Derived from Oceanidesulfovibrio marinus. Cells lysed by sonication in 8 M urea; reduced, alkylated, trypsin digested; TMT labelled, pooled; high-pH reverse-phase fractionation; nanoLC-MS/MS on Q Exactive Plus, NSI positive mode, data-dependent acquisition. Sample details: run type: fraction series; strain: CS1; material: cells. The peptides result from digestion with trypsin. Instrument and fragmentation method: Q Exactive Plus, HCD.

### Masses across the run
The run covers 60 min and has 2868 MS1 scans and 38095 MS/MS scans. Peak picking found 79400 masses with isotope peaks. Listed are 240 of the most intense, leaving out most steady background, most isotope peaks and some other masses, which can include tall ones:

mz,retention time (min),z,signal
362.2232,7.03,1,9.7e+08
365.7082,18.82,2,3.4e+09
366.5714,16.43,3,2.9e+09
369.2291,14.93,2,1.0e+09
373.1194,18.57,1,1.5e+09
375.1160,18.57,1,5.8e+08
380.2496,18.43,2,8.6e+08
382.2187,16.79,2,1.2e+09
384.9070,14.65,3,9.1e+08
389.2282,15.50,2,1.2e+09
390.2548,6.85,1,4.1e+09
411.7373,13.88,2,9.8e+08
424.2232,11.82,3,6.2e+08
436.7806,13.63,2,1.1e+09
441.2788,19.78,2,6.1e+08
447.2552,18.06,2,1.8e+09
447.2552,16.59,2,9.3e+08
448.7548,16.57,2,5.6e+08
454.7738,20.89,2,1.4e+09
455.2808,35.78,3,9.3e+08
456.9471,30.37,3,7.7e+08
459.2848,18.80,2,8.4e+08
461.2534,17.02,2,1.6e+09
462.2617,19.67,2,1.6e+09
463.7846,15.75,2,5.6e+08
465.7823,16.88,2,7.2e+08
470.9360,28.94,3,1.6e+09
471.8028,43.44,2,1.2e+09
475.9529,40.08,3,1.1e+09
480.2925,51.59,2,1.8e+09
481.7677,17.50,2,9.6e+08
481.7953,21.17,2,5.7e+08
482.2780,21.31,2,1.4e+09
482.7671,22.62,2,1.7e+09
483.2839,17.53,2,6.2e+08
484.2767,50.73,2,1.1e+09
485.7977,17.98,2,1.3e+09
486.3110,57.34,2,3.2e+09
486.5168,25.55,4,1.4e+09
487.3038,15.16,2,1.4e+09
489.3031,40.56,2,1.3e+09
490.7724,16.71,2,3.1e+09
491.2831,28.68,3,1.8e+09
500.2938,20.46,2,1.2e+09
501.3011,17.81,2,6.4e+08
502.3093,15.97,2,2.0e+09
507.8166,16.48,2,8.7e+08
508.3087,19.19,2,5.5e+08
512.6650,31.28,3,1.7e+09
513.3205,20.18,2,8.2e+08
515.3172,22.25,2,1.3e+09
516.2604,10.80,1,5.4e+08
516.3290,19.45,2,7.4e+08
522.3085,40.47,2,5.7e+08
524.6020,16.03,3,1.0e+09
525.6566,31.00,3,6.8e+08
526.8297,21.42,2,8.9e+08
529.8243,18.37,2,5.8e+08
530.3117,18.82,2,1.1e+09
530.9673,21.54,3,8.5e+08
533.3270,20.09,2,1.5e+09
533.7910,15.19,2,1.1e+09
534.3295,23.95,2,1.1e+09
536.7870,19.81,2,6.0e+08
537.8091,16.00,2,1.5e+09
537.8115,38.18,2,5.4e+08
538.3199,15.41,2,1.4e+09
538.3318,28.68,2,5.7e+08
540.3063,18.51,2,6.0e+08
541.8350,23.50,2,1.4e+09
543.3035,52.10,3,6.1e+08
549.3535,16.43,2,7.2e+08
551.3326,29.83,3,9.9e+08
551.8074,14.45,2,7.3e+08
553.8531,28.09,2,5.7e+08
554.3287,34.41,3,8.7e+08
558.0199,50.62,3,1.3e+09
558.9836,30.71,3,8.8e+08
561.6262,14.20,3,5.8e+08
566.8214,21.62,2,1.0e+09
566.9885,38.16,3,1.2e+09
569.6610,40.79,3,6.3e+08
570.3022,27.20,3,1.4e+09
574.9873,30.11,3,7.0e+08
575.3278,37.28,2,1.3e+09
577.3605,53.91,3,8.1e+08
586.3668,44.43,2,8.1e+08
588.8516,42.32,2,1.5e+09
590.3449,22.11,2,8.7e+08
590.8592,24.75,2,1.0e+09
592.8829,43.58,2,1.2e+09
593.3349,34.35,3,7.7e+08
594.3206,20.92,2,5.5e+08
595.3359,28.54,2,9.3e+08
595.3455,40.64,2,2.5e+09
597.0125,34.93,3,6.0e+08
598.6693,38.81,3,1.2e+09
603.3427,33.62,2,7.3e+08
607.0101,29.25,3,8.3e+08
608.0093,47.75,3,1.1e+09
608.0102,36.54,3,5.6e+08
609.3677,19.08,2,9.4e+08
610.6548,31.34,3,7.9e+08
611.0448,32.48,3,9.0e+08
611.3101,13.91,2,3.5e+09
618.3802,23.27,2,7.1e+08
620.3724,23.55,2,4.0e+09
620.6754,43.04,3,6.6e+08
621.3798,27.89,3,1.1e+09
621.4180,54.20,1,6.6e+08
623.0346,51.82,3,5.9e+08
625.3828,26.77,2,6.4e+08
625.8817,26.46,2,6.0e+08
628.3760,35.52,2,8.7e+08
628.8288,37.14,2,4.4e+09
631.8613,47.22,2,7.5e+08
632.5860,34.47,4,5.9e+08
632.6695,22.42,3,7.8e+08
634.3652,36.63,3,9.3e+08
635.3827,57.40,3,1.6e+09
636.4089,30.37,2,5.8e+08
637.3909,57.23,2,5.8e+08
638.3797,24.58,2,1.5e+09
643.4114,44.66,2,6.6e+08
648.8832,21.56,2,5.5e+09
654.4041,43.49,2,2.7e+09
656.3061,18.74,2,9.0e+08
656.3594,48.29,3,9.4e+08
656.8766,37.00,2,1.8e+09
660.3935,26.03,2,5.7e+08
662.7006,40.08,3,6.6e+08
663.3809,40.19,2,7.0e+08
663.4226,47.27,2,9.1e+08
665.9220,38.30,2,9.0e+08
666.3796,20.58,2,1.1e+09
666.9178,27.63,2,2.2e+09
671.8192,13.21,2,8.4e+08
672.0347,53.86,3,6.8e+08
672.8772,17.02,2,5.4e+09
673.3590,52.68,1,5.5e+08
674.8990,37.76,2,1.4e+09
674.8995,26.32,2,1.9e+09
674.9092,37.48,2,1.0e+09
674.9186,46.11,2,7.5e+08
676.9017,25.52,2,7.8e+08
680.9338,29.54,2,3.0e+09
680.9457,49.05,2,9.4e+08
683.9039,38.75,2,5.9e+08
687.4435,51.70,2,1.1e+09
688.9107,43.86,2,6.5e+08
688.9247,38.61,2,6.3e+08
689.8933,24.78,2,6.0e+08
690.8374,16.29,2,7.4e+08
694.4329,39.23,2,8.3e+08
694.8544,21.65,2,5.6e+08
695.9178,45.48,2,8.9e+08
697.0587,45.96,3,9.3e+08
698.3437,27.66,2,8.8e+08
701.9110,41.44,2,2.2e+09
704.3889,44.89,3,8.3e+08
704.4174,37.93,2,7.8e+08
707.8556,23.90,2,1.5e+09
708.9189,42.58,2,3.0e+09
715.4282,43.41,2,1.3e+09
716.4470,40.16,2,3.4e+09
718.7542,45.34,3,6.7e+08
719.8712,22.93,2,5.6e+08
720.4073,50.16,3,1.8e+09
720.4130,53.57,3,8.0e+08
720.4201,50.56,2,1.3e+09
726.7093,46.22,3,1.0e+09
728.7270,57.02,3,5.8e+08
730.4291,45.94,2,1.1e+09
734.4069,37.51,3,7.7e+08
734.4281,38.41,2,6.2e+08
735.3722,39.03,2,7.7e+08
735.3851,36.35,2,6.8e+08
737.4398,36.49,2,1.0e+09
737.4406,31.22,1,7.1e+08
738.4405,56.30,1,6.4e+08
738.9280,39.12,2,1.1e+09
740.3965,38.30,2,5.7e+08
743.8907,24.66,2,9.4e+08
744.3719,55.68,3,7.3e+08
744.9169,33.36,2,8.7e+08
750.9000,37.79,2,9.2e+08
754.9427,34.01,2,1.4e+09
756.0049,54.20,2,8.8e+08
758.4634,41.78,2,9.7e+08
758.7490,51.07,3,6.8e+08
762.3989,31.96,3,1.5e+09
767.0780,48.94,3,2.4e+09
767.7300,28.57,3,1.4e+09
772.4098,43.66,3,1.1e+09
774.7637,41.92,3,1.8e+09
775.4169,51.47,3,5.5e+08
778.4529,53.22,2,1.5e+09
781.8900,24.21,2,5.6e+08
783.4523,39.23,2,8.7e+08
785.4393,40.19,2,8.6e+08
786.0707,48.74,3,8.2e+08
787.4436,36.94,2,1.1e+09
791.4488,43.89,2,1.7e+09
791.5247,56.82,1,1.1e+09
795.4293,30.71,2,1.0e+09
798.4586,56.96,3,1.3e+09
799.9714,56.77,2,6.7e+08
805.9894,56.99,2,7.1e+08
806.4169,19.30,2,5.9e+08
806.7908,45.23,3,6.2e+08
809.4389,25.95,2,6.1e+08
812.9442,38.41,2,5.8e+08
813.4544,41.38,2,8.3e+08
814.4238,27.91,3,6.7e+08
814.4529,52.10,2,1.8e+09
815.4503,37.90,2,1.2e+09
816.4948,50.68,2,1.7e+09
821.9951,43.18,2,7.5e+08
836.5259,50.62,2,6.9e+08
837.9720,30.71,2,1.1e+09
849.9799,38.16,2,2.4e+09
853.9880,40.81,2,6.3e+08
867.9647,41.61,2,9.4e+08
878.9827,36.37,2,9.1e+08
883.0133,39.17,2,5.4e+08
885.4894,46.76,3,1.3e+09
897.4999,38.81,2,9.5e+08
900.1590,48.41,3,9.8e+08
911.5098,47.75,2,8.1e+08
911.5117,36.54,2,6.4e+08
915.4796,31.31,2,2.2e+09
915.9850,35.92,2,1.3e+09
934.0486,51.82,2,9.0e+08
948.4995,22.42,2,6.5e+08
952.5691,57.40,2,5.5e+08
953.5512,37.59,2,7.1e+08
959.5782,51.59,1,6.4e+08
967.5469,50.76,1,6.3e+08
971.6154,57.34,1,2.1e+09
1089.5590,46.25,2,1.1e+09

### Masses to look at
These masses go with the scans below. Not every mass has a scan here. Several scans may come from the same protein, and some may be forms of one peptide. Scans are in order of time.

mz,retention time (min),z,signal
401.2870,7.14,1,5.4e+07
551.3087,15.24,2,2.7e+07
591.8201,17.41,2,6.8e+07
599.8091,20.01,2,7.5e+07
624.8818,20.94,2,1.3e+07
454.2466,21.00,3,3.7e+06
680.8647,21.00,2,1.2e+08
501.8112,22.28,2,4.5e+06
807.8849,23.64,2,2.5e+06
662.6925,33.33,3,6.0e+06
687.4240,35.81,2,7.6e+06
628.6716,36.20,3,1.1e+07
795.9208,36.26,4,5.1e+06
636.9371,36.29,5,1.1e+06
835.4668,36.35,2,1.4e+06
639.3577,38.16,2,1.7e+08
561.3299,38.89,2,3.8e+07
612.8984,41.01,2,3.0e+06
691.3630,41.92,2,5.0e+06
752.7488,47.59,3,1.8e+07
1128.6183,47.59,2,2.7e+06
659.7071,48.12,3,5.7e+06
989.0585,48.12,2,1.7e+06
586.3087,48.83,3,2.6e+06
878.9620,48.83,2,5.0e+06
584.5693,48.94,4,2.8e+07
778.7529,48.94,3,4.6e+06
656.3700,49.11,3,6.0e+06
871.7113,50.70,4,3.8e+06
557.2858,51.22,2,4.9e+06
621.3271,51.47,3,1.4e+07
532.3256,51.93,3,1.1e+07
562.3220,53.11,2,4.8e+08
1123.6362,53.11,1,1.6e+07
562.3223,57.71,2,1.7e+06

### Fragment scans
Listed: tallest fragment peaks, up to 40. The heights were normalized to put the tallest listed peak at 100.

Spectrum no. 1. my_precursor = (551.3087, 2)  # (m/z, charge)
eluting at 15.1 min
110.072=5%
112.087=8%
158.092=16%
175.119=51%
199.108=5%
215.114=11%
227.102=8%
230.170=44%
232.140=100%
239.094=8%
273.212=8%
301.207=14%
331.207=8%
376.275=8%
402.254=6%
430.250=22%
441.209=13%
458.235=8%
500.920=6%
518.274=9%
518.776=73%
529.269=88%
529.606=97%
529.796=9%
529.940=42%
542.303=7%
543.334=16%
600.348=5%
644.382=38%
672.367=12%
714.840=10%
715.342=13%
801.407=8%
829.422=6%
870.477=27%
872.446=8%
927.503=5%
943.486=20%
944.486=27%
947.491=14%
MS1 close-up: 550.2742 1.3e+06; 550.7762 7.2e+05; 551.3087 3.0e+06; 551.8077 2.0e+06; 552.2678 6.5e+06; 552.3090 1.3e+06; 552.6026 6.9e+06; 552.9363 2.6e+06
Match: [+229.1629]-AEITPEGR (99%)
From: Flagellar motor protein MotB (DQK91_13275, A0A6P1ZF66)
Peak annotations:
112.087	imm R-NH3
158.092	y1-NH3
175.119	y1
199.108	TP internal
215.114	y2-NH3
227.102	PE internal
230.170	whole tag
232.140	y2
273.212	a1
301.207	b1
402.254	a2
430.250	b2
441.209	y4-NH3
458.235	y4
542.303	precursor-H2O++
543.334	b3
644.382	b4
672.367	y6
801.407	y7
870.477	b6
927.503	b7

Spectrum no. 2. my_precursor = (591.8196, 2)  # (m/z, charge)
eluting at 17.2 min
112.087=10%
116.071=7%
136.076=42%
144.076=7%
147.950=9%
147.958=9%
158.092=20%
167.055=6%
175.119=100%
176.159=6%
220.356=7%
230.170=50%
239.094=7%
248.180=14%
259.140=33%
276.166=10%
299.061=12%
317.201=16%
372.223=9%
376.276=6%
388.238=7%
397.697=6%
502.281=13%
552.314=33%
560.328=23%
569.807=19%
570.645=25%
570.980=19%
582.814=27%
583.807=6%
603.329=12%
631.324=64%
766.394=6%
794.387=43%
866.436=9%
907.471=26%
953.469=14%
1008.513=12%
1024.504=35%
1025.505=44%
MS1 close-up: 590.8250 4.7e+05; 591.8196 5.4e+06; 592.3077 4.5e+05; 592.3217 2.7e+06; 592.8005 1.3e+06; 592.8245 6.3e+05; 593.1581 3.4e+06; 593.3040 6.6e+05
Match: [+229.1629]-SANEYLTR (99%)
From: NADPH-dependent glutamate synthase (gltA, A0ABX6NG49)
Peak annotations:
112.087	imm R-NH3
136.076	imm Y
158.092	y1-NH3
175.119	y1
230.170	whole tag
259.140	y2-NH3
276.166	y2
317.201	b1
372.223	y3-NH3
388.238	b2
502.281	b3
552.314	y4
582.814	precursor-H2O++
603.329	a4
631.324	b4
766.394	a5
794.387	b5
866.436	y7
907.471	b6
1008.513	b7

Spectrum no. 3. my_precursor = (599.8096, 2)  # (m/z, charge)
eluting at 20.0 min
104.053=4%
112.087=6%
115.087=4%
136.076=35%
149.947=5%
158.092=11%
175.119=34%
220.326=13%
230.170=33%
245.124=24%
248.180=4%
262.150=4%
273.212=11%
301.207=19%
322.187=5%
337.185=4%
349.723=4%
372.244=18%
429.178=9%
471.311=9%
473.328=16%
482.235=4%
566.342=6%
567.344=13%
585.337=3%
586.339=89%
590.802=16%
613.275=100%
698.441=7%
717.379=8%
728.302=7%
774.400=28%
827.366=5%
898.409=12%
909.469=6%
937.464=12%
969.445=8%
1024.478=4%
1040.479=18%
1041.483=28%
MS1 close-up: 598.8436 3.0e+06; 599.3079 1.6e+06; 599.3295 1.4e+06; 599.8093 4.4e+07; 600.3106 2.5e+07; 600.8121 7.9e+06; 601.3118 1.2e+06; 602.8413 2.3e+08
Match: [+229.1629]-AAVDMGYSR (99%)
From: Protein translocase subunit SecD (secD, A0A6P1ZJF9)
Peak annotations:
104.053	imm M
112.087	imm R-NH3
136.076	imm Y
158.092	y1-NH3
175.119	y1
230.170	whole tag
245.124	y2-NH3
262.150	y2
273.212	a1
301.207	b1
372.244	b2
471.311	b3
482.235	y4
586.339	b4
590.802	precursor-H2O++
613.275	y5
717.379	b5
728.302	y6
774.400	b6
827.366	y7
898.409	y8
909.469	a7
937.464	b7

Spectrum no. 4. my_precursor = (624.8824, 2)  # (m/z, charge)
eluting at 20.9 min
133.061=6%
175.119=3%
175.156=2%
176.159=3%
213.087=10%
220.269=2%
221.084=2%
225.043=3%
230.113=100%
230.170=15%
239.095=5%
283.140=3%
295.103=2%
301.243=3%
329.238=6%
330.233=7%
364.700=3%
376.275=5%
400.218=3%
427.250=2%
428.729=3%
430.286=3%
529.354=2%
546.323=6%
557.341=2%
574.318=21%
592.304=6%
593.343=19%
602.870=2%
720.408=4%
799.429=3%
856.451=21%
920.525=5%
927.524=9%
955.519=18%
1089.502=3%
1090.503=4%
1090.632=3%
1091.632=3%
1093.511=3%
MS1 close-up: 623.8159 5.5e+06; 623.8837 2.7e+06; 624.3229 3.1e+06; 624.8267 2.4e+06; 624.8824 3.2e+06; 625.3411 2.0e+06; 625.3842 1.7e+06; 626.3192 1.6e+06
Match: [+229.1629]-VTVGGETK[+229.1629] (90%)
From: NADPH-dependent glutamate synthase (gltA, A0ABX6NG49)
Peak annotations:
230.170	whole tag
301.243	a1
329.238	b1
376.275	y1
430.286	b2
529.354	b3
720.408	y5
920.525	y7

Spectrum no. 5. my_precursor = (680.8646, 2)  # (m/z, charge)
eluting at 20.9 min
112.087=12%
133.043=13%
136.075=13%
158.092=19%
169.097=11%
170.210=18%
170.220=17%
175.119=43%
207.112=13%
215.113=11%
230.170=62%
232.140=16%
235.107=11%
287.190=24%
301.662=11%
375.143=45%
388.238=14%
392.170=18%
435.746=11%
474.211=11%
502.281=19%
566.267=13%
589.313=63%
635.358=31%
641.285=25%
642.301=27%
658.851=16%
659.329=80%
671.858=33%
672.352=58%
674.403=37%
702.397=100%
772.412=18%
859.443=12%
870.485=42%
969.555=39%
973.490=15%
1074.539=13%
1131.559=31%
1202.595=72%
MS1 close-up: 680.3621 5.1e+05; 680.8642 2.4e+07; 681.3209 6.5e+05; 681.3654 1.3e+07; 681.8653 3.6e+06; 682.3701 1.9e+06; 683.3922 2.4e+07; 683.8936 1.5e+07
Match: [+229.1629]-GTNSLPAVC[+57.0215]GR (99%)
From: NADPH-dependent glutamate synthase (gltA, A0ABX6NG49)
Peak annotations:
112.087	imm R-NH3
133.043	imm C(cam)
158.092	y1-NH3
169.097	PA internal
175.119	y1
215.113	y2-NH3
230.170	whole tag
232.140	y2
287.190	b1
375.143	y3-NH3
388.238	b2
392.170	y3
474.211	y4-NH3
502.281	b3
589.313	b4
642.301	y6-NH3
659.329	y6
671.858	precursor-H2O++
672.352	precursor-NH3++
674.403	a5
702.397	b5
772.412	y7
859.443	y8
870.485	b7
969.555	b8
973.490	y9
1074.539	y10

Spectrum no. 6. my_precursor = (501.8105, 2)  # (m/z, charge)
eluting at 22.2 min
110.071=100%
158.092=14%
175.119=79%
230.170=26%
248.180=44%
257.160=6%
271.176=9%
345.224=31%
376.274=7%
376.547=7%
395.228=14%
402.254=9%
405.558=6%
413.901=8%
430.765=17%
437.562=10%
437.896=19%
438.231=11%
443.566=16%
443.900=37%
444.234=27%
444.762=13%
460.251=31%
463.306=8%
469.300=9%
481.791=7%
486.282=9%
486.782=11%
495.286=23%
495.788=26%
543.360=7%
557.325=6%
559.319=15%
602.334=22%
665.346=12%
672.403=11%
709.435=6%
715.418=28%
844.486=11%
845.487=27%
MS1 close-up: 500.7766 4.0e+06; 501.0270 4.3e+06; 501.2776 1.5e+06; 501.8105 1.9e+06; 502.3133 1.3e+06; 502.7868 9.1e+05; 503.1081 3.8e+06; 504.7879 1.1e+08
Match: [+229.1629]-TEAALIR (99%)
From: histidine kinase (DQK91_01355, A0A6P1ZPX5)
Peak annotations:
158.092	y1-NH3
175.119	y1
230.170	whole tag
271.176	y2-NH3
543.360	y5
602.334	b4
672.403	y6
715.418	b5

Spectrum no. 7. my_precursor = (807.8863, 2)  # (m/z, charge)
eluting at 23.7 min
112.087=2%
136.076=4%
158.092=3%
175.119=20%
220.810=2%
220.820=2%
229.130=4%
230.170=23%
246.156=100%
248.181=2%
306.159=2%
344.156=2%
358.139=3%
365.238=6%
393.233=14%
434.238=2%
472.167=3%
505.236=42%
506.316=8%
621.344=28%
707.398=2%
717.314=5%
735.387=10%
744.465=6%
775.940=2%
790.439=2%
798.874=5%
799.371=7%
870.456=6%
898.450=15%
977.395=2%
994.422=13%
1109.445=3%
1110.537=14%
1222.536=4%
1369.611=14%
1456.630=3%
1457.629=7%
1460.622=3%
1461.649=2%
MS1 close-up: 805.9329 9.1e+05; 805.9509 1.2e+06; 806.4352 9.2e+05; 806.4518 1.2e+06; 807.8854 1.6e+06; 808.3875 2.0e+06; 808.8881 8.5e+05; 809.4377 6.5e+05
Match: [+229.1629]-YLDNYPDGSDAR (99%)
From: Uncharacterized protein (DQK91_17615, A0A6P1ZE14)
Peak annotations:
112.087	imm R-NH3
136.076	imm Y
158.092	y1-NH3
175.119	y1
229.130	y2-NH3
230.170	whole tag
246.156	y2
344.156	y3-NH3
365.238	a1
393.233	b1
472.167	PDGSD internal
505.236	y5
506.316	b2
621.344	b3
717.314	y7
735.387	b4
798.874	precursor-H2O++
799.371	precursor-NH3++
870.456	a5
898.450	b5
977.395	y9-NH3
994.422	y9
1109.445	y10
1110.537	b7
1222.536	y11
1369.611	b10

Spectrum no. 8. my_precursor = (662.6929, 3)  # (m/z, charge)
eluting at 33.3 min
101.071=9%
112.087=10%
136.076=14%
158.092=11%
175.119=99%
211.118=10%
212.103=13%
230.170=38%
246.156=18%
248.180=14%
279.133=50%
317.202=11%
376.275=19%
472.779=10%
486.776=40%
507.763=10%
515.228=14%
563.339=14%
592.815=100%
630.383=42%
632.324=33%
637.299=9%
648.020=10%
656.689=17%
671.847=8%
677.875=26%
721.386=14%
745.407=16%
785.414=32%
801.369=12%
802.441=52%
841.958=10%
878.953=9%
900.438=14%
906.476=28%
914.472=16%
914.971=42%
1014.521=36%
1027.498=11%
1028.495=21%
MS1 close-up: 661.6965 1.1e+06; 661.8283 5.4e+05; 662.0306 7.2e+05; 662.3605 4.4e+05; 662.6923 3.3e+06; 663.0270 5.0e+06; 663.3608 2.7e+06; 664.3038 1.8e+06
Match: [+229.1629]-SWEIARPDGTVQLER (99%)
From: histidine kinase (DQK91_01355, A0A6P1ZPX5)
Peak annotations:
101.071	imm Q
112.087	imm R-NH3
158.092	y1-NH3
175.119	y1
230.170	whole tag
317.202	b1
486.776	b6++
507.763	y9++
592.815	b8++
632.324	b3
656.689	precursor-H2O+++
671.847	b10++
677.875	y12++
721.386	b11++
745.407	b4
785.414	b12++
802.441	y7
841.958	b13++
900.438	y8-NH3
906.476	b14++
1014.521	y9

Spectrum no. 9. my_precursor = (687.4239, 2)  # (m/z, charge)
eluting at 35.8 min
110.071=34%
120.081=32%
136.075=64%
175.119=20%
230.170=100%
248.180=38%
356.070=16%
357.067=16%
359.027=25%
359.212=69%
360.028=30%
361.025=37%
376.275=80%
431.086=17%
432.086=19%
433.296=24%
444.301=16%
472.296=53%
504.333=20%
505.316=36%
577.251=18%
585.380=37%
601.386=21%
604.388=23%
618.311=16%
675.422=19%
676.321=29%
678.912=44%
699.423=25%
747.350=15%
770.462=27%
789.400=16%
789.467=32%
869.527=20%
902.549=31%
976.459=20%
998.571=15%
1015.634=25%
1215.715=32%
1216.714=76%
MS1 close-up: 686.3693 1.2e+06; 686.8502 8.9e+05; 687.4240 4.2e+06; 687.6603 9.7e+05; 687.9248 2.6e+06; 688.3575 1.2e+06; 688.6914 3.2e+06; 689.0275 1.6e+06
Match: [+229.1629]-EILNAVEK[+229.1629] (99%)
From: histidine kinase (DQK91_01355, A0A6P1ZPX5)
Peak annotations:
230.170	whole tag
359.212	b1
376.275	y1
444.301	a2
472.296	b2
505.316	y2
585.380	b3
604.388	y3
675.422	y4
678.912	precursor-NH3++
699.423	b4
770.462	b5
789.467	y5
869.527	b6
902.549	y6
998.571	b7
1015.634	y7

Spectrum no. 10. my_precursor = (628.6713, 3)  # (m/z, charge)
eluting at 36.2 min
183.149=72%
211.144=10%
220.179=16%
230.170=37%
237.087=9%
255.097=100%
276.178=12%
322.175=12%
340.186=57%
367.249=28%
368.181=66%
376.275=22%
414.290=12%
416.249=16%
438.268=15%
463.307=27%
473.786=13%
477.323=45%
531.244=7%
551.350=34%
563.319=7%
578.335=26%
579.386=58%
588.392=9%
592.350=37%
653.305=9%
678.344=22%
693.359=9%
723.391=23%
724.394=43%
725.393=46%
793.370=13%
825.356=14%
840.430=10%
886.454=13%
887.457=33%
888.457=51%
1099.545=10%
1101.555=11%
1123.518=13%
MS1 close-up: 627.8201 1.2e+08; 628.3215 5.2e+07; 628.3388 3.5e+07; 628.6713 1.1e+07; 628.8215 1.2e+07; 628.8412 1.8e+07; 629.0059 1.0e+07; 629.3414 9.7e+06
Match: [+229.1629]-AIHPINALGDMYSPR (80%)
From: OmpA family protein (E8L03_02165, A0ABX6NB38), if the peptide is right
Peak annotations:
230.170	whole tag
276.178	b3++
414.290	b2
438.268	b6++
473.786	b7++
551.350	b3
653.305	y5
825.356	y7
1123.518	y10

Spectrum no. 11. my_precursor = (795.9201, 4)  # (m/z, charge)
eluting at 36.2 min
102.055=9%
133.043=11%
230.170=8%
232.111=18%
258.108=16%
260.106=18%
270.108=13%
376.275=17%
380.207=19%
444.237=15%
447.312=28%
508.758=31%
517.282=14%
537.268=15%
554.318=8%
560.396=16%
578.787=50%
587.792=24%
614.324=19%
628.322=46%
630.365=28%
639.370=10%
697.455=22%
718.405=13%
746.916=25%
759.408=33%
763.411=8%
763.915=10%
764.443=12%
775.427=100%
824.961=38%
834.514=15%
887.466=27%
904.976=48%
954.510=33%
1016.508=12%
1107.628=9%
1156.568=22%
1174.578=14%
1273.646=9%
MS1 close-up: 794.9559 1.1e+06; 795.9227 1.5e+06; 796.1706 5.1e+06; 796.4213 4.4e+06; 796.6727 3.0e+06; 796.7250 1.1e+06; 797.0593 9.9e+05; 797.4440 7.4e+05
Match: [+229.1629]-ATDIEQEGTVVC[+57.0215]VGGGTGIAAMHHIAK[+229.1629] (99%)
From: NADPH-dependent glutamate synthase (gltA, A0ABX6NG49)
Peak annotations:
102.055	imm E
133.043	imm C(cam)
230.170	whole tag
232.111	VC[+57.0215]-CO internal
258.108	EQ internal
260.106	VC[+57.0215] internal
376.275	y1
447.312	y2
517.282	b3
554.318	y8++
560.396	y3
630.365	b4
639.370	y10++
697.455	y4
718.405	y12++
746.916	y13++
759.408	b5
775.427	y14++
824.961	y15++
834.514	y5
887.466	b6
904.976	y16++
954.510	y17++
1016.508	b7
1107.628	y8
1156.568	b9-H2O
1174.578	b9
1273.646	b10

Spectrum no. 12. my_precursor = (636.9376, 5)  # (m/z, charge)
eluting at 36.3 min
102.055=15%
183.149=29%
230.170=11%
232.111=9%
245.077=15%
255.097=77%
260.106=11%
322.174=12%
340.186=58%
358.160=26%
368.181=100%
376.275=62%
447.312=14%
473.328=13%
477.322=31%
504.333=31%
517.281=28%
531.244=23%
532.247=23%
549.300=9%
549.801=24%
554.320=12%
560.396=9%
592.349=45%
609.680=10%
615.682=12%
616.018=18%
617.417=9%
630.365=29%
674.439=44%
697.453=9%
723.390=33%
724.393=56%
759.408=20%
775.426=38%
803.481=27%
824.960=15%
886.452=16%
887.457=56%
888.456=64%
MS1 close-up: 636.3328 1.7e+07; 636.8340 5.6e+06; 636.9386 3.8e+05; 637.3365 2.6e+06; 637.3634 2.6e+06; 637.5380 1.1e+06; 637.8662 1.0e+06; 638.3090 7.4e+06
Same neutral mass as scan 11, in a different charge state and at about the same time. Shared peaks include scan 11's b6, y1, y2, y3, y4, y8++, y14++ and y15++.
Match: [+229.1629]-ATDIEQEGTVVC[+57.0215]VGGGTGIAAMHHIAK[+229.1629] (90%)
From: NADPH-dependent glutamate synthase (gltA, A0ABX6NG49)
Peak annotations:
102.055	imm E
230.170	whole tag
358.160	DIE internal
376.275	y1
447.312	y2
517.281	b3
554.320	y8++
560.396	y3
630.365	b4
697.453	y4
759.408	b5
775.426	y14++
824.960	y15++
887.457	b6
888.456	b6 M+1

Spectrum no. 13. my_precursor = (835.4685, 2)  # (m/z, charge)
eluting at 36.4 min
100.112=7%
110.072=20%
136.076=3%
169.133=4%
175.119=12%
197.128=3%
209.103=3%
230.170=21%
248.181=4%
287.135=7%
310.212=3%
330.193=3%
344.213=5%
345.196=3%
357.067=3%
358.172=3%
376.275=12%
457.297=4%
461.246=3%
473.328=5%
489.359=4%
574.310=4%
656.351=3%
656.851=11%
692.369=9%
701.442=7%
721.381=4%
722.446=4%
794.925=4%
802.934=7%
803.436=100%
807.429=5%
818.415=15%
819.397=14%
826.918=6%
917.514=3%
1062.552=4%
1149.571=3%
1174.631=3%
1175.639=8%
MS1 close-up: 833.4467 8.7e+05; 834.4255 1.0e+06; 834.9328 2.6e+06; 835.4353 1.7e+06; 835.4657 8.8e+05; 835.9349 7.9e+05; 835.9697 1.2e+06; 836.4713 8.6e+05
Match: SNPVLLESEPDLK[+229.1629] (50%)
From: NADPH-dependent glutamate synthase (gltA, A0ABX6NG49), if the peptide is right
Peak annotations:
230.170	whole tag
376.275	y1
489.359	y2
701.442	y4
917.514	y6

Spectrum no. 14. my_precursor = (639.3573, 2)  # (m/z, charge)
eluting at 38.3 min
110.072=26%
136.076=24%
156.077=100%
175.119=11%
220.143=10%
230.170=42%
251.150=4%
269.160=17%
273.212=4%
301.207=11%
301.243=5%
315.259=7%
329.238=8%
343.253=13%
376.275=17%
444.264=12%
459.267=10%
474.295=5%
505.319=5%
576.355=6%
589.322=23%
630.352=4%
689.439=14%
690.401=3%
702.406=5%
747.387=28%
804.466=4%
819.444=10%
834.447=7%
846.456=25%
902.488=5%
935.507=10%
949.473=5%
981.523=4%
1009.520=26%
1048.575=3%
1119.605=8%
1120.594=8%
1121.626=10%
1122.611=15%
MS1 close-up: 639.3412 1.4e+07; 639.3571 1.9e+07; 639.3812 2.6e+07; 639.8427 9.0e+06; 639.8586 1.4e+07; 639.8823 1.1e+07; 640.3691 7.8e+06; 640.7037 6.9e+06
Match: [+229.1629]-VDFVELGNR (90%)
From: NADPH-dependent glutamate synthase (gltA, A0ABX6NG49)
Peak annotations:
175.119	y1
230.170	whole tag
301.243	a1
329.238	b1
444.264	b2
459.267	y4
630.352	precursor-H2O++
690.401	b4
819.444	b5
834.447	y7
949.473	y8

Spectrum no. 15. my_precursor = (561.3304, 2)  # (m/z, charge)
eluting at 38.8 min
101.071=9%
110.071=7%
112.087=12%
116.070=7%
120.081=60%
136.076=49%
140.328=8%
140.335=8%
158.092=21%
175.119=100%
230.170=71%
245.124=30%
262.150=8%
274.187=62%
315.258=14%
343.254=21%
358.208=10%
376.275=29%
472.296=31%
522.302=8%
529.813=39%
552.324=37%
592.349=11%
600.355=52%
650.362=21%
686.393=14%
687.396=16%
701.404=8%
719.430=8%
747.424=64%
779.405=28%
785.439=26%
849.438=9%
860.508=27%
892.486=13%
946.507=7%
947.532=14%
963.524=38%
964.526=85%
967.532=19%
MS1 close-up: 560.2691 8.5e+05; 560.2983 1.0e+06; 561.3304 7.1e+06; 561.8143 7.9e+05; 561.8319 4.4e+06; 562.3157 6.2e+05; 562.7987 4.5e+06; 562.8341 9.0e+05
Match: [+229.1629]-LEQFLSR (99%)
From: OmpA family protein (E8L03_02165, A0ABX6NB38)
Peak annotations:
101.071	imm Q
112.087	imm R-NH3
120.081	imm F
158.092	y1-NH3
175.119	y1
230.170	whole tag
245.124	y2-NH3
262.150	y2
315.258	a1
343.254	b1
358.208	y3-NH3
472.296	b2
522.302	y4
552.324	precursor-H2O++
600.355	b3
650.362	y5
719.430	a4
747.424	b4
779.405	y6
860.508	b5
947.532	b6

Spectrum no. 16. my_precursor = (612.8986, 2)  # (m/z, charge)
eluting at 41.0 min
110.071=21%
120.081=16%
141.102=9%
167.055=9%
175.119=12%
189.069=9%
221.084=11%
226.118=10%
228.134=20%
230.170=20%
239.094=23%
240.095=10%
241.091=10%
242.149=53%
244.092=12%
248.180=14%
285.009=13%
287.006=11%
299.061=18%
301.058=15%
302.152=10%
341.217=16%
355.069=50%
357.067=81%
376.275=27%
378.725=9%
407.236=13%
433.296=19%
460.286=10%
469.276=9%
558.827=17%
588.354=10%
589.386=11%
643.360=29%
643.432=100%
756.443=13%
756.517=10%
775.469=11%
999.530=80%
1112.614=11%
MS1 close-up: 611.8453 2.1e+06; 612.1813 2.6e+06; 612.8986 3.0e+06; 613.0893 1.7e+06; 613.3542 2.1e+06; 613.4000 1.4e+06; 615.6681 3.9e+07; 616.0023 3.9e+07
Match: IQVQLPGLK[+229.1629] (98%)
From: Protein translocase subunit SecD (secD, A0A6P1ZJF9)
Peak annotations:
230.170	whole tag
242.149	b2
341.217	b3
376.275	y1
469.276	b4
643.432	y4
756.517	y5

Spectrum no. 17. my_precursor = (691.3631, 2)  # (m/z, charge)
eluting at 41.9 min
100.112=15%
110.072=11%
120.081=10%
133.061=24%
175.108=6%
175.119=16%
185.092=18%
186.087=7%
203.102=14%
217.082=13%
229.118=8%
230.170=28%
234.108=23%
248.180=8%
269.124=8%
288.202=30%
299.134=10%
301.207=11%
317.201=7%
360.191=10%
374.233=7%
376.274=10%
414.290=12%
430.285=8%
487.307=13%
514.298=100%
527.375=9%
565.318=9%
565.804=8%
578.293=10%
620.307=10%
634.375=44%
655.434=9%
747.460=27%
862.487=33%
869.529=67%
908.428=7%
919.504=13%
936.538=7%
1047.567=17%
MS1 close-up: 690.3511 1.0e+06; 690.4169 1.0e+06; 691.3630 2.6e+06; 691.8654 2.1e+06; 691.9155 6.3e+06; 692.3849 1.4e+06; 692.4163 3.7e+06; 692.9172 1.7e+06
Match: [+229.1629]-SLGFLDGQTTN (99%)
From: Transaldolase (E8L03_20695, A0ABX6NLS1)
Peak annotations:
120.081	imm F
133.061	y1
217.082	y2-NH3
230.170	whole tag
234.108	y2
317.201	b1
430.285	b2
487.307	b3
634.375	b4
747.460	b5
862.487	b6
919.504	b7
1047.567	b8

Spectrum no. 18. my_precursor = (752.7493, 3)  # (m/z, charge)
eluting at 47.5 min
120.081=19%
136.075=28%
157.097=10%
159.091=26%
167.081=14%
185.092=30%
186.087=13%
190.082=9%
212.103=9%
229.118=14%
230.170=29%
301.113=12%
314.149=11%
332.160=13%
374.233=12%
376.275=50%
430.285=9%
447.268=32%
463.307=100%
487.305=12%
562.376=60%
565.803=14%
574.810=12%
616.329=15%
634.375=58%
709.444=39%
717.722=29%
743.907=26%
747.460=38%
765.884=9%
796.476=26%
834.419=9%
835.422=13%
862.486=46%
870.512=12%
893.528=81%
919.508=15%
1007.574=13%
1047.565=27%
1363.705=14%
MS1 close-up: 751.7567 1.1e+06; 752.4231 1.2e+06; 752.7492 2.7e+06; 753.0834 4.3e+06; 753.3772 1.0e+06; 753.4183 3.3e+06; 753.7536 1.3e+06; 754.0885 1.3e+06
Relative to scan 17, this peptide measures about 874.51 Da heavier. Recurring here: that scan's b2, b3, b4, b5, b6, b7 and b8. Shifted by that mass: scan 17's y1 to 1007.574 (y7 here).
Match: [+229.1629]-SLGFLDGQTTNPSFVSK[+229.1629] (99%)
From: Transaldolase (E8L03_20695, A0ABX6NLS1)
Peak annotations:
120.081	imm F
157.097	PS-CO internal
167.081	PS-H2O internal
185.092	PS internal
186.087	GQ internal
212.103	NP internal
229.118	LD internal
230.170	whole tag
301.113	DGQ internal
314.149	PSF-H2O internal
332.160	PSF internal
376.275	y1
430.285	b2
447.268	y6++
463.307	y2
487.305	b3
562.376	y3
634.375	b4
709.444	y4
747.460	b5
796.476	y5
862.486	b6
893.528	y6
919.508	b7
1007.574	y7
1047.565	b8
1363.705	b11

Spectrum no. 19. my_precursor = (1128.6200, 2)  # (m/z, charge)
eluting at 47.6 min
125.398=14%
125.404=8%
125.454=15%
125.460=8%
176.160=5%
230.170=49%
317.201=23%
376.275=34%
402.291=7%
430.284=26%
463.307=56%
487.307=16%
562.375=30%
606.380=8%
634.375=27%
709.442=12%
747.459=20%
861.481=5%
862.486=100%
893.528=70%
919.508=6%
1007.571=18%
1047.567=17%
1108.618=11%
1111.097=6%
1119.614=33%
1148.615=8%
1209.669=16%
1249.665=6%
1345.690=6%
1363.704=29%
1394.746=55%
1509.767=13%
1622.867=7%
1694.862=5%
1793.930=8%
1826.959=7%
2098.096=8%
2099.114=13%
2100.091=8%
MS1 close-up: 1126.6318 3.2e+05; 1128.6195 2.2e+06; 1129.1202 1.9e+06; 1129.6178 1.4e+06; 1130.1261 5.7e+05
The same neutral mass as scan 18, in a different charge state and at about the same time. Recurring here: scan 18's b8, b11, y1, y2, y3, y4, y6 and y7.
Match: [+229.1629]-SLGFLDGQTTNPSFVSK[+229.1629] (99%)
From: Transaldolase (E8L03_20695, A0ABX6NLS1)
Peak annotations:
230.170	whole tag
317.201	b1
376.275	y1
402.291	a2
430.284	b2
463.307	y2
487.307	b3
562.375	y3
606.380	a4
634.375	b4
709.442	y4
747.459	b5
862.486	b6
893.528	y6
919.508	b7
1007.571	y7
1047.567	b8
1108.618	y8
1119.614	precursor-H2O++
1148.615	b9
1209.669	y9
1249.665	b10
1345.690	b11-H2O
1363.704	b11
1394.746	y11
1509.767	y12
1622.867	y13
1694.862	b14
1793.930	b15
1826.959	y15

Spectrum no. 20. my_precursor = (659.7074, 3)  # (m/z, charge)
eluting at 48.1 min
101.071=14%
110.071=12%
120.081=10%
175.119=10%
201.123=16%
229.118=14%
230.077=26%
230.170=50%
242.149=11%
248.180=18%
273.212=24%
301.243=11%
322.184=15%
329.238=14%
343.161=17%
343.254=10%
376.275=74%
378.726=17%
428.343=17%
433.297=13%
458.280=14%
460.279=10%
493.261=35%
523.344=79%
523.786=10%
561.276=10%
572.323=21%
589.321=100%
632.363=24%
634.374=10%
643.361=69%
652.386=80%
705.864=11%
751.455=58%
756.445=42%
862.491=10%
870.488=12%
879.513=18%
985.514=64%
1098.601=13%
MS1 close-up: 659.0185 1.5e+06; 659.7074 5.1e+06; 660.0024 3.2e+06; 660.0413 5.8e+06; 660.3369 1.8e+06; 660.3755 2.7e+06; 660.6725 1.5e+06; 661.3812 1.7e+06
Match: [+229.1629]-EVNALNDLQVEFK[+229.1629] (95%)
From: NADPH-dependent glutamate synthase (gltA, A0ABX6NG49)
Peak annotations:
101.071	imm Q
120.081	imm F
201.123	DL-CO internal
229.118	DL internal
230.077	ND internal
230.170	whole tag
242.149	LQ internal
343.161	LND internal
376.275	y1
458.280	b2
523.344	y2
572.323	b3
634.374	y3-H2O
643.361	b4
652.386	y3
751.455	y4
756.445	b5
862.491	y5-NH3
870.488	b6
879.513	y5
985.514	b7
1098.601	b8

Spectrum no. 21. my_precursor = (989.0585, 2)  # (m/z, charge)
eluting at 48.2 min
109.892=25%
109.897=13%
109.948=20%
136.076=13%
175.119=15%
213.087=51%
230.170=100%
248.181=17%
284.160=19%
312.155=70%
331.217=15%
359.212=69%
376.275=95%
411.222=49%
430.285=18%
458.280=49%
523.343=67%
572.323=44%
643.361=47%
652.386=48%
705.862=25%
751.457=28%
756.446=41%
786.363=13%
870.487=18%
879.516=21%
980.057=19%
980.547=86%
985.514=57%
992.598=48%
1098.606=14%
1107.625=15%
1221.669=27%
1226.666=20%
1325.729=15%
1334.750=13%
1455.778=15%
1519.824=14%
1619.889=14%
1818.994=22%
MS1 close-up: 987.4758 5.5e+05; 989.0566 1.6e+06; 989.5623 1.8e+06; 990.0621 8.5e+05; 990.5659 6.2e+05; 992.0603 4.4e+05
The same neutral mass as scan 20, at another charge and at about the same time. The peaks in common include that scan's b6, b7, b8, y1, y2, y3, y4 and y5.
Match: [+229.1629]-EVNALNDLQVEFK[+229.1629] (99%)
From: NADPH-dependent glutamate synthase (gltA, A0ABX6NG49)
Peak annotations:
230.170	whole tag
331.217	a1
359.212	b1
376.275	y1
430.285	a2
458.280	b2
523.343	y2
572.323	b3
643.361	b4
652.386	y3
751.457	y4
756.446	b5
870.487	b6
879.516	y5
980.057	precursor-H2O++
980.547	precursor-NH3++
985.514	b7
992.598	y6
1098.606	b8
1107.625	y7
1221.669	y8
1226.666	b9
1325.729	b10
1334.750	y9
1519.824	y11

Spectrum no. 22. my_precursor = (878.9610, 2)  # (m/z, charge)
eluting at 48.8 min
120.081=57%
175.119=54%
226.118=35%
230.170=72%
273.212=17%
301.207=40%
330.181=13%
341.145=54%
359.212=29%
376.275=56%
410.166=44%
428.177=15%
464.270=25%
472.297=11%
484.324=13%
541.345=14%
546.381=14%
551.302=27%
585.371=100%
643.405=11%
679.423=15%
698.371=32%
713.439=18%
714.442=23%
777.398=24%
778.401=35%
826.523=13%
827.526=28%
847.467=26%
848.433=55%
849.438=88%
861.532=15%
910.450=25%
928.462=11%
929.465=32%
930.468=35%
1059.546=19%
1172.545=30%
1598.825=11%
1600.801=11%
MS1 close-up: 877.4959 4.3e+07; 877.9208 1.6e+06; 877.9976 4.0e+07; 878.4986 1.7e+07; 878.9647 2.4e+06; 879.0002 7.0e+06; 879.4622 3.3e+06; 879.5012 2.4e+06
Match: [+229.1629]-AYSFPDFDTPIVR (99%)
From: NADPH-dependent glutamate synthase (gltA, A0ABX6NG49)
Peak annotations:
120.081	imm F
175.119	y1
230.170	whole tag
273.212	a1
301.207	b1
464.270	b2
484.324	y4
551.302	b3
585.371	y5
698.371	b4
847.467	y7
910.450	b6
1059.546	y9
1172.545	b8

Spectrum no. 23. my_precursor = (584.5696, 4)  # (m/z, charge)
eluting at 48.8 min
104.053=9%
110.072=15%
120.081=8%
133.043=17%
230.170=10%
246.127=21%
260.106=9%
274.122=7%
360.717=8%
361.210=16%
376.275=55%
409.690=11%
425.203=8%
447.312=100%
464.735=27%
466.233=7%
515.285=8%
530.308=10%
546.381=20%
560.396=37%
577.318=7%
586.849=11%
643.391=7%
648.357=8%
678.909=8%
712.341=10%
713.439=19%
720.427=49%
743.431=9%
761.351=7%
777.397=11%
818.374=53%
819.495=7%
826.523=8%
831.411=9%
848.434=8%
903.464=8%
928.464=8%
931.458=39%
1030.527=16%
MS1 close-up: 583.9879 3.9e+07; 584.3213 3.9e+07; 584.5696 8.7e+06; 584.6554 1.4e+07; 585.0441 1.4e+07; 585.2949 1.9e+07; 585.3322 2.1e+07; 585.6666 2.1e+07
Match: [+229.1629]-DK[+229.1629]LDEIIAEHFENFR isolated at M+1 (70%)
From: Protein translocase subunit SecD (secD, A0A6P1ZJF9), if the peptide is right
Peak annotations:
110.072	imm H
120.081	imm F
230.170	whole tag
425.203	y6++
530.308	b5++
586.849	b6++
643.391	b7++
678.909	b8++
712.341	y5
743.431	b9++

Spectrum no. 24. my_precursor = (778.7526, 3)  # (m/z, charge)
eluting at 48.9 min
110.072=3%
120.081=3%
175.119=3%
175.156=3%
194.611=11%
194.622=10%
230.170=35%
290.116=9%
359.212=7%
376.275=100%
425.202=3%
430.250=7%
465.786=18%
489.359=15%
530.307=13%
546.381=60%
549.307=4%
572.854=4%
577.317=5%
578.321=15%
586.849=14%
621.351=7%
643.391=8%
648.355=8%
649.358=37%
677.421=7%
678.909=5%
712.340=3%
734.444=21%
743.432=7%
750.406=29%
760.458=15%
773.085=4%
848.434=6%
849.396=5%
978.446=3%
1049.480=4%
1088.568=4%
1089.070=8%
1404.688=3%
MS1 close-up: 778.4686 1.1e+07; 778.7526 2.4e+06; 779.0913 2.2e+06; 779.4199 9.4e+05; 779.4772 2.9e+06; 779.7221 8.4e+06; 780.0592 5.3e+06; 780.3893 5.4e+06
Match: [+229.1629]-DK[+229.1629]LDEIIAEHFENFR (99%)
From: Protein translocase subunit SecD (secD, A0A6P1ZJF9)
Peak annotations:
110.072	imm H
120.081	imm F
175.119	y1
230.170	whole tag
425.202	y6++
465.786	b4++
530.307	b5++
586.849	b6++
643.391	b7++
678.909	b8++
712.340	y5
743.432	b9++
773.085	precursor-NH3+++
849.396	y6
978.446	y7
1049.480	y8
1404.688	y11

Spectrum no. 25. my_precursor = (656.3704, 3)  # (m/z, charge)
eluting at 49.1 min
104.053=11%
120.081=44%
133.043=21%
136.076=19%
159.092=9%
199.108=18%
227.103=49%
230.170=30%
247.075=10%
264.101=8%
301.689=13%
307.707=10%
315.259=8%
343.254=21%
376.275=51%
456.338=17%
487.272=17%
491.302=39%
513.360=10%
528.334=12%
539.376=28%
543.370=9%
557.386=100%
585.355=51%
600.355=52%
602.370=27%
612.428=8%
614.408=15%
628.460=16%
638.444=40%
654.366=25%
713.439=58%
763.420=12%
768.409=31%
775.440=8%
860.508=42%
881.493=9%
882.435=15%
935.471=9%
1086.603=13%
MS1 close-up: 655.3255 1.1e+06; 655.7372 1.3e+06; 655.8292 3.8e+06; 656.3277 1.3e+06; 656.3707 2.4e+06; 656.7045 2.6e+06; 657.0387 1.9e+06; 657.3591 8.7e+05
Against scan 15, the neutral mass is about 845.44 Da heavier. The peaks in common include that scan's b1, b3 and b5.
Match: [+229.1629]-LEQFLSRIALDGYGR (60%)
From: OmpA family protein (E8L03_02165, A0ABX6NB38), if the peptide is right
Peak annotations:
120.081	imm F
136.076	imm Y
230.170	whole tag
315.259	a1
343.254	b1
600.355	b3
860.508	b5
1086.603	b7-NH3

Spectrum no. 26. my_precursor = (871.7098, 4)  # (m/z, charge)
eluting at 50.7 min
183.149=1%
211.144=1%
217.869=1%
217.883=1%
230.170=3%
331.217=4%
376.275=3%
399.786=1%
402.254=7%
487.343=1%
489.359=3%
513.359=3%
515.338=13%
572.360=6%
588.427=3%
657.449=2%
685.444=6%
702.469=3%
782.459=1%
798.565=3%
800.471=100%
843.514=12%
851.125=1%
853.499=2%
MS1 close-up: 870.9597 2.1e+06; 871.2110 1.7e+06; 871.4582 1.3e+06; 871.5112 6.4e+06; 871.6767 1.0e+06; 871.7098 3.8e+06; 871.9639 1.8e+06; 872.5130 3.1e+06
Match: [+229.1629]-GILPPGDELAMMQHTNADGSSTETPIVLK[+229.1629] isolated at M+3 (40%) / [+229.1629]-GILPPGDELAMMQHTN[+0.9840]ADGSSTETPIVLK[+229.1629] isolated at M+2 (15%)
Either deamidation, or the instrument picked a heavier isotope.
From: Protein translocase subunit SecD (secD, A0A6P1ZJF9), if the peptide is right
Peak annotations for the first candidate:
230.170	whole tag
376.275	y1
399.786	y5++
489.359	y2
513.359	b3
588.427	y3
798.565	y5

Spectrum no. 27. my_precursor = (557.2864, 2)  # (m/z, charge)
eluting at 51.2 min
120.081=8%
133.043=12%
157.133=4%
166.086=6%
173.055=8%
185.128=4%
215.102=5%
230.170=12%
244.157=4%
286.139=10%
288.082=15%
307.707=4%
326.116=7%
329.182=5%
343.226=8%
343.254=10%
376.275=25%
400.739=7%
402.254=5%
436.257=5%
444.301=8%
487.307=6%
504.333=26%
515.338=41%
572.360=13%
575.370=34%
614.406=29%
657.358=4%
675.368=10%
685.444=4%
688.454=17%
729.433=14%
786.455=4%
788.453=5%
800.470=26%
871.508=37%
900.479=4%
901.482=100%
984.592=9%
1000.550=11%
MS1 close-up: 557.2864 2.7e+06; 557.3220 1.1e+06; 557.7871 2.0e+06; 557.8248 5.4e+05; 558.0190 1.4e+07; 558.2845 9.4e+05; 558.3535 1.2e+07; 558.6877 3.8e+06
Match: [+229.1629]-VNMTLC[+57.0215]F (45%)
From: Transaldolase (E8L03_20695, A0ABX6NLS1), if the peptide is right
Peak annotations:
120.081	imm F
133.043	imm C(cam)
166.086	y1
230.170	whole tag
326.116	y2
657.358	b4-H2O
675.368	b4
788.453	b5

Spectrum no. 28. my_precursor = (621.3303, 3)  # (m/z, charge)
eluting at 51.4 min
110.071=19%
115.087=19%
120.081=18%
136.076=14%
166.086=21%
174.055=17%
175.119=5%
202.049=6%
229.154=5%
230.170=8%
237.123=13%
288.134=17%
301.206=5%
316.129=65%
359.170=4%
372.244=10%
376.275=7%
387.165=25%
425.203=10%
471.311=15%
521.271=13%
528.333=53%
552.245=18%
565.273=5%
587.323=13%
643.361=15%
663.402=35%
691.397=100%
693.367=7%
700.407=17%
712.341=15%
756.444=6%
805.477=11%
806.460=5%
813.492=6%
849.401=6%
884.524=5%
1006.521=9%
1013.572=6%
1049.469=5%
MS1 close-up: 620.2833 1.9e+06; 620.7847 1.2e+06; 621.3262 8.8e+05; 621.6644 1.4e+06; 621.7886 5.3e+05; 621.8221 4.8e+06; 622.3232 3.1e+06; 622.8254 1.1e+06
Relative to scan 24, this peptide measures about 472.27 Da lighter. Shared peaks include that scan's y1, y5, y6, y6++ and y8.
Match: [+229.1629]-LDEIIAEHFENFR (99%)
From: Protein translocase subunit SecD (secD, A0A6P1ZJF9)
Peak annotations:
110.071	imm H
120.081	imm F
175.119	y1
230.170	whole tag
425.203	y6++
565.273	y4
587.323	b3
700.407	b4
712.341	y5
813.492	b5
849.401	y6
884.524	b6
1013.572	b7
1049.469	y8

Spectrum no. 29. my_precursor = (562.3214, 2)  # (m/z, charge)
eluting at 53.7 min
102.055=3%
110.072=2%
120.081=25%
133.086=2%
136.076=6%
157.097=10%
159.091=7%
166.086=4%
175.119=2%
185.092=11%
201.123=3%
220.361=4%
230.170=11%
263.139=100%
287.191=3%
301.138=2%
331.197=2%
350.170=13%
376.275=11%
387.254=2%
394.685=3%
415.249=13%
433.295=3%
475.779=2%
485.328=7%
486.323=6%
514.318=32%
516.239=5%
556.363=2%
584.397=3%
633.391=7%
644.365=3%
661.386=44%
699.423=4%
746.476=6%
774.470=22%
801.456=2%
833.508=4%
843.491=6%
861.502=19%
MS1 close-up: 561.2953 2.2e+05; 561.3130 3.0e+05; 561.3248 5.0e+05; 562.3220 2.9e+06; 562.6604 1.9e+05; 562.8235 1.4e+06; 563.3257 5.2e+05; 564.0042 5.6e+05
Match: [+229.1629]-GQVFISPF (99%)
From: Transaldolase (E8L03_20695, A0ABX6NLS1)
Peak annotations:
120.081	imm F
157.097	SP-CO internal
166.086	y1
185.092	SP internal
201.123	IS internal
230.170	whole tag
263.139	y2
287.191	b1
350.170	y3
387.254	a2
415.249	b2
486.323	a3
514.318	b3
633.391	a4
644.365	b4-NH3
661.386	b4
746.476	a5
774.470	b5
833.508	a6
843.491	b6-H2O
861.502	b6

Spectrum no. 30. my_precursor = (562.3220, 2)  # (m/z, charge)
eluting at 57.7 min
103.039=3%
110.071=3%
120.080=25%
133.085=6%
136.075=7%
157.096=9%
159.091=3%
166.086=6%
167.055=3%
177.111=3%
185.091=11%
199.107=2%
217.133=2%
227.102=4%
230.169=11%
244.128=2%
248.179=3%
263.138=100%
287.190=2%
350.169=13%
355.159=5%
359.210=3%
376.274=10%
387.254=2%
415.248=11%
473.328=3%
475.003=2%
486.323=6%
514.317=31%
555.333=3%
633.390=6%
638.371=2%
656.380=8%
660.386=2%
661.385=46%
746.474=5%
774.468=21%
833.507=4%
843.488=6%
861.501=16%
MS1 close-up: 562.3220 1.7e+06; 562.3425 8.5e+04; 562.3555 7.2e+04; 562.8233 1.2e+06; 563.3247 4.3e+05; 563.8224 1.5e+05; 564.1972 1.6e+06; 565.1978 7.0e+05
The same precursor as scan 29, but 4 min later. Shared peaks include that scan's b2, b3, b4, b5, b6, y1, y2 and y3.
Match: [+229.1629]-GQVFISPF (99%)
From: Transaldolase (E8L03_20695, A0ABX6NLS1)
Peak annotations:
120.080	imm F
157.096	SP-CO internal
166.086	y1
185.091	SP internal
230.169	whole tag
263.138	y2
287.190	b1
350.169	y3
387.254	a2
415.248	b2
486.323	a3
514.317	b3
633.390	a4
661.385	b4
746.474	a5
774.468	b5
833.507	a6
843.488	b6-H2O
861.501	b6

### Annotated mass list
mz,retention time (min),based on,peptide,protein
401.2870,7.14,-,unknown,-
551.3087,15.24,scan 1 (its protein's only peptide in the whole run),[+229.1629]-AEITPEGR,Flagellar motor protein MotB (A0A6P1ZF66) (rests on one peptide)
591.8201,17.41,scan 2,[+229.1629]-SANEYLTR,gltA
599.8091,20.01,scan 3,[+229.1629]-AAVDMGYSR,secD
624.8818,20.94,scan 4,[+229.1629]-VTVGGETK[+229.1629],gltA
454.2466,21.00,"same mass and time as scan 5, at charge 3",[+229.1629]-GTNSLPAVC[+57.0215]GR,gltA
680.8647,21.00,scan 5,[+229.1629]-GTNSLPAVC[+57.0215]GR,gltA
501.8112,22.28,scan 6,[+229.1629]-TEAALIR,histidine kinase (A0A6P1ZPX5)
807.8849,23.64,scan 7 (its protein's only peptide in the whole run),[+229.1629]-YLDNYPDGSDAR,Uncharacterized protein (A0A6P1ZE14) (rests on one peptide)
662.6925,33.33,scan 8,[+229.1629]-SWEIARPDGTVQLER,histidine kinase (A0A6P1ZPX5)
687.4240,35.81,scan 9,[+229.1629]-EILNAVEK[+229.1629],histidine kinase (A0A6P1ZPX5)
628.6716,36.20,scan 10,[+229.1629]-AIHPINALGDMYSPR (uncertain),"OmpA family protein (A0ABX6NB38), if the peptide is right"
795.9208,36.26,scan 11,[+229.1629]-ATDIEQEGTVVC[+57.0215]VGGGTGIAAMHHIAK[+229.1629],gltA
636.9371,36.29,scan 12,[+229.1629]-ATDIEQEGTVVC[+57.0215]VGGGTGIAAMHHIAK[+229.1629],gltA
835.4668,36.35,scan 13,SNPVLLESEPDLK[+229.1629] (only a guess),"gltA, if the peptide is right"
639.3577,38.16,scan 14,[+229.1629]-VDFVELGNR,gltA
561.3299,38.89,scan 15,[+229.1629]-LEQFLSR,OmpA family protein (A0ABX6NB38)
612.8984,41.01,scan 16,IQVQLPGLK[+229.1629],secD
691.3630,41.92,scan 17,[+229.1629]-SLGFLDGQTTN,Transaldolase (A0ABX6NLS1)
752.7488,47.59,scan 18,[+229.1629]-SLGFLDGQTTNPSFVSK[+229.1629],Transaldolase (A0ABX6NLS1)
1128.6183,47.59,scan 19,[+229.1629]-SLGFLDGQTTNPSFVSK[+229.1629],Transaldolase (A0ABX6NLS1)
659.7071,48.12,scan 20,[+229.1629]-EVNALNDLQVEFK[+229.1629],gltA
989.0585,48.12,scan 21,[+229.1629]-EVNALNDLQVEFK[+229.1629],gltA
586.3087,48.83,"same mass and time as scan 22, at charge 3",[+229.1629]-AYSFPDFDTPIVR,gltA
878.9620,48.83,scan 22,[+229.1629]-AYSFPDFDTPIVR,gltA
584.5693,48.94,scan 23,[+229.1629]-DK[+229.1629]LDEIIAEHFENFR isolated at M+1 (uncertain),"secD, if the peptide is right"
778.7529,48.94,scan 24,[+229.1629]-DK[+229.1629]LDEIIAEHFENFR,secD
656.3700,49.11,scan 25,[+229.1629]-LEQFLSRIALDGYGR (uncertain),"OmpA family protein (A0ABX6NB38), if the peptide is right"
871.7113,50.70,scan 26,[+229.1629]-GILPPGDELAMMQHTNADGSSTETPIVLK[+229.1629] isolated at M+3 (only a guess),"secD, if the peptide is right"
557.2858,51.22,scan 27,[+229.1629]-VNMTLC[+57.0215]F (only a guess),"Transaldolase (A0ABX6NLS1), if the peptide is right"
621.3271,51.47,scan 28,[+229.1629]-LDEIIAEHFENFR,secD
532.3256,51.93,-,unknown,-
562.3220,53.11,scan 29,[+229.1629]-GQVFISPF,Transaldolase (A0ABX6NLS1)
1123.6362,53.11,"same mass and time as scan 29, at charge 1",[+229.1629]-GQVFISPF,Transaldolase (A0ABX6NLS1)
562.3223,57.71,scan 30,[+229.1629]-GQVFISPF,Transaldolase (A0ABX6NLS1)

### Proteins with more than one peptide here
- Scans 2, 4, 5, 11, 12, 14, 20, 21 and 22: 7 peptides of NADPH-dependent glutamate synthase (gltA, A0ABX6NG49). These scans cover residues 94-120, 229-236, 250-258, 368-378, 490-502, 548-555 and 561-573 of its 757 residues. Scan 13 may belong here too.
- Scans 3, 16, 24 and 28: 4 peptides of Protein translocase subunit SecD (secD, A0A6P1ZJF9). These scans cover residues 110-124, 185-193 and 458-466 of its 534 residues. Scans 23 and 26 may belong here too.
- Scans 6, 8 and 9: 3 peptides of histidine kinase (DQK91_01355, A0A6P1ZPX5). These scans cover residues 382-388, 454-468 and 603-610 of its 907 residues.
- Scans 17, 18, 19, 29 and 30: 3 peptides of Transaldolase (E8L03_20695, A0ABX6NLS1). These scans cover residues 26-42 and 158-165 of its 288 residues. Scan 27 may belong here too.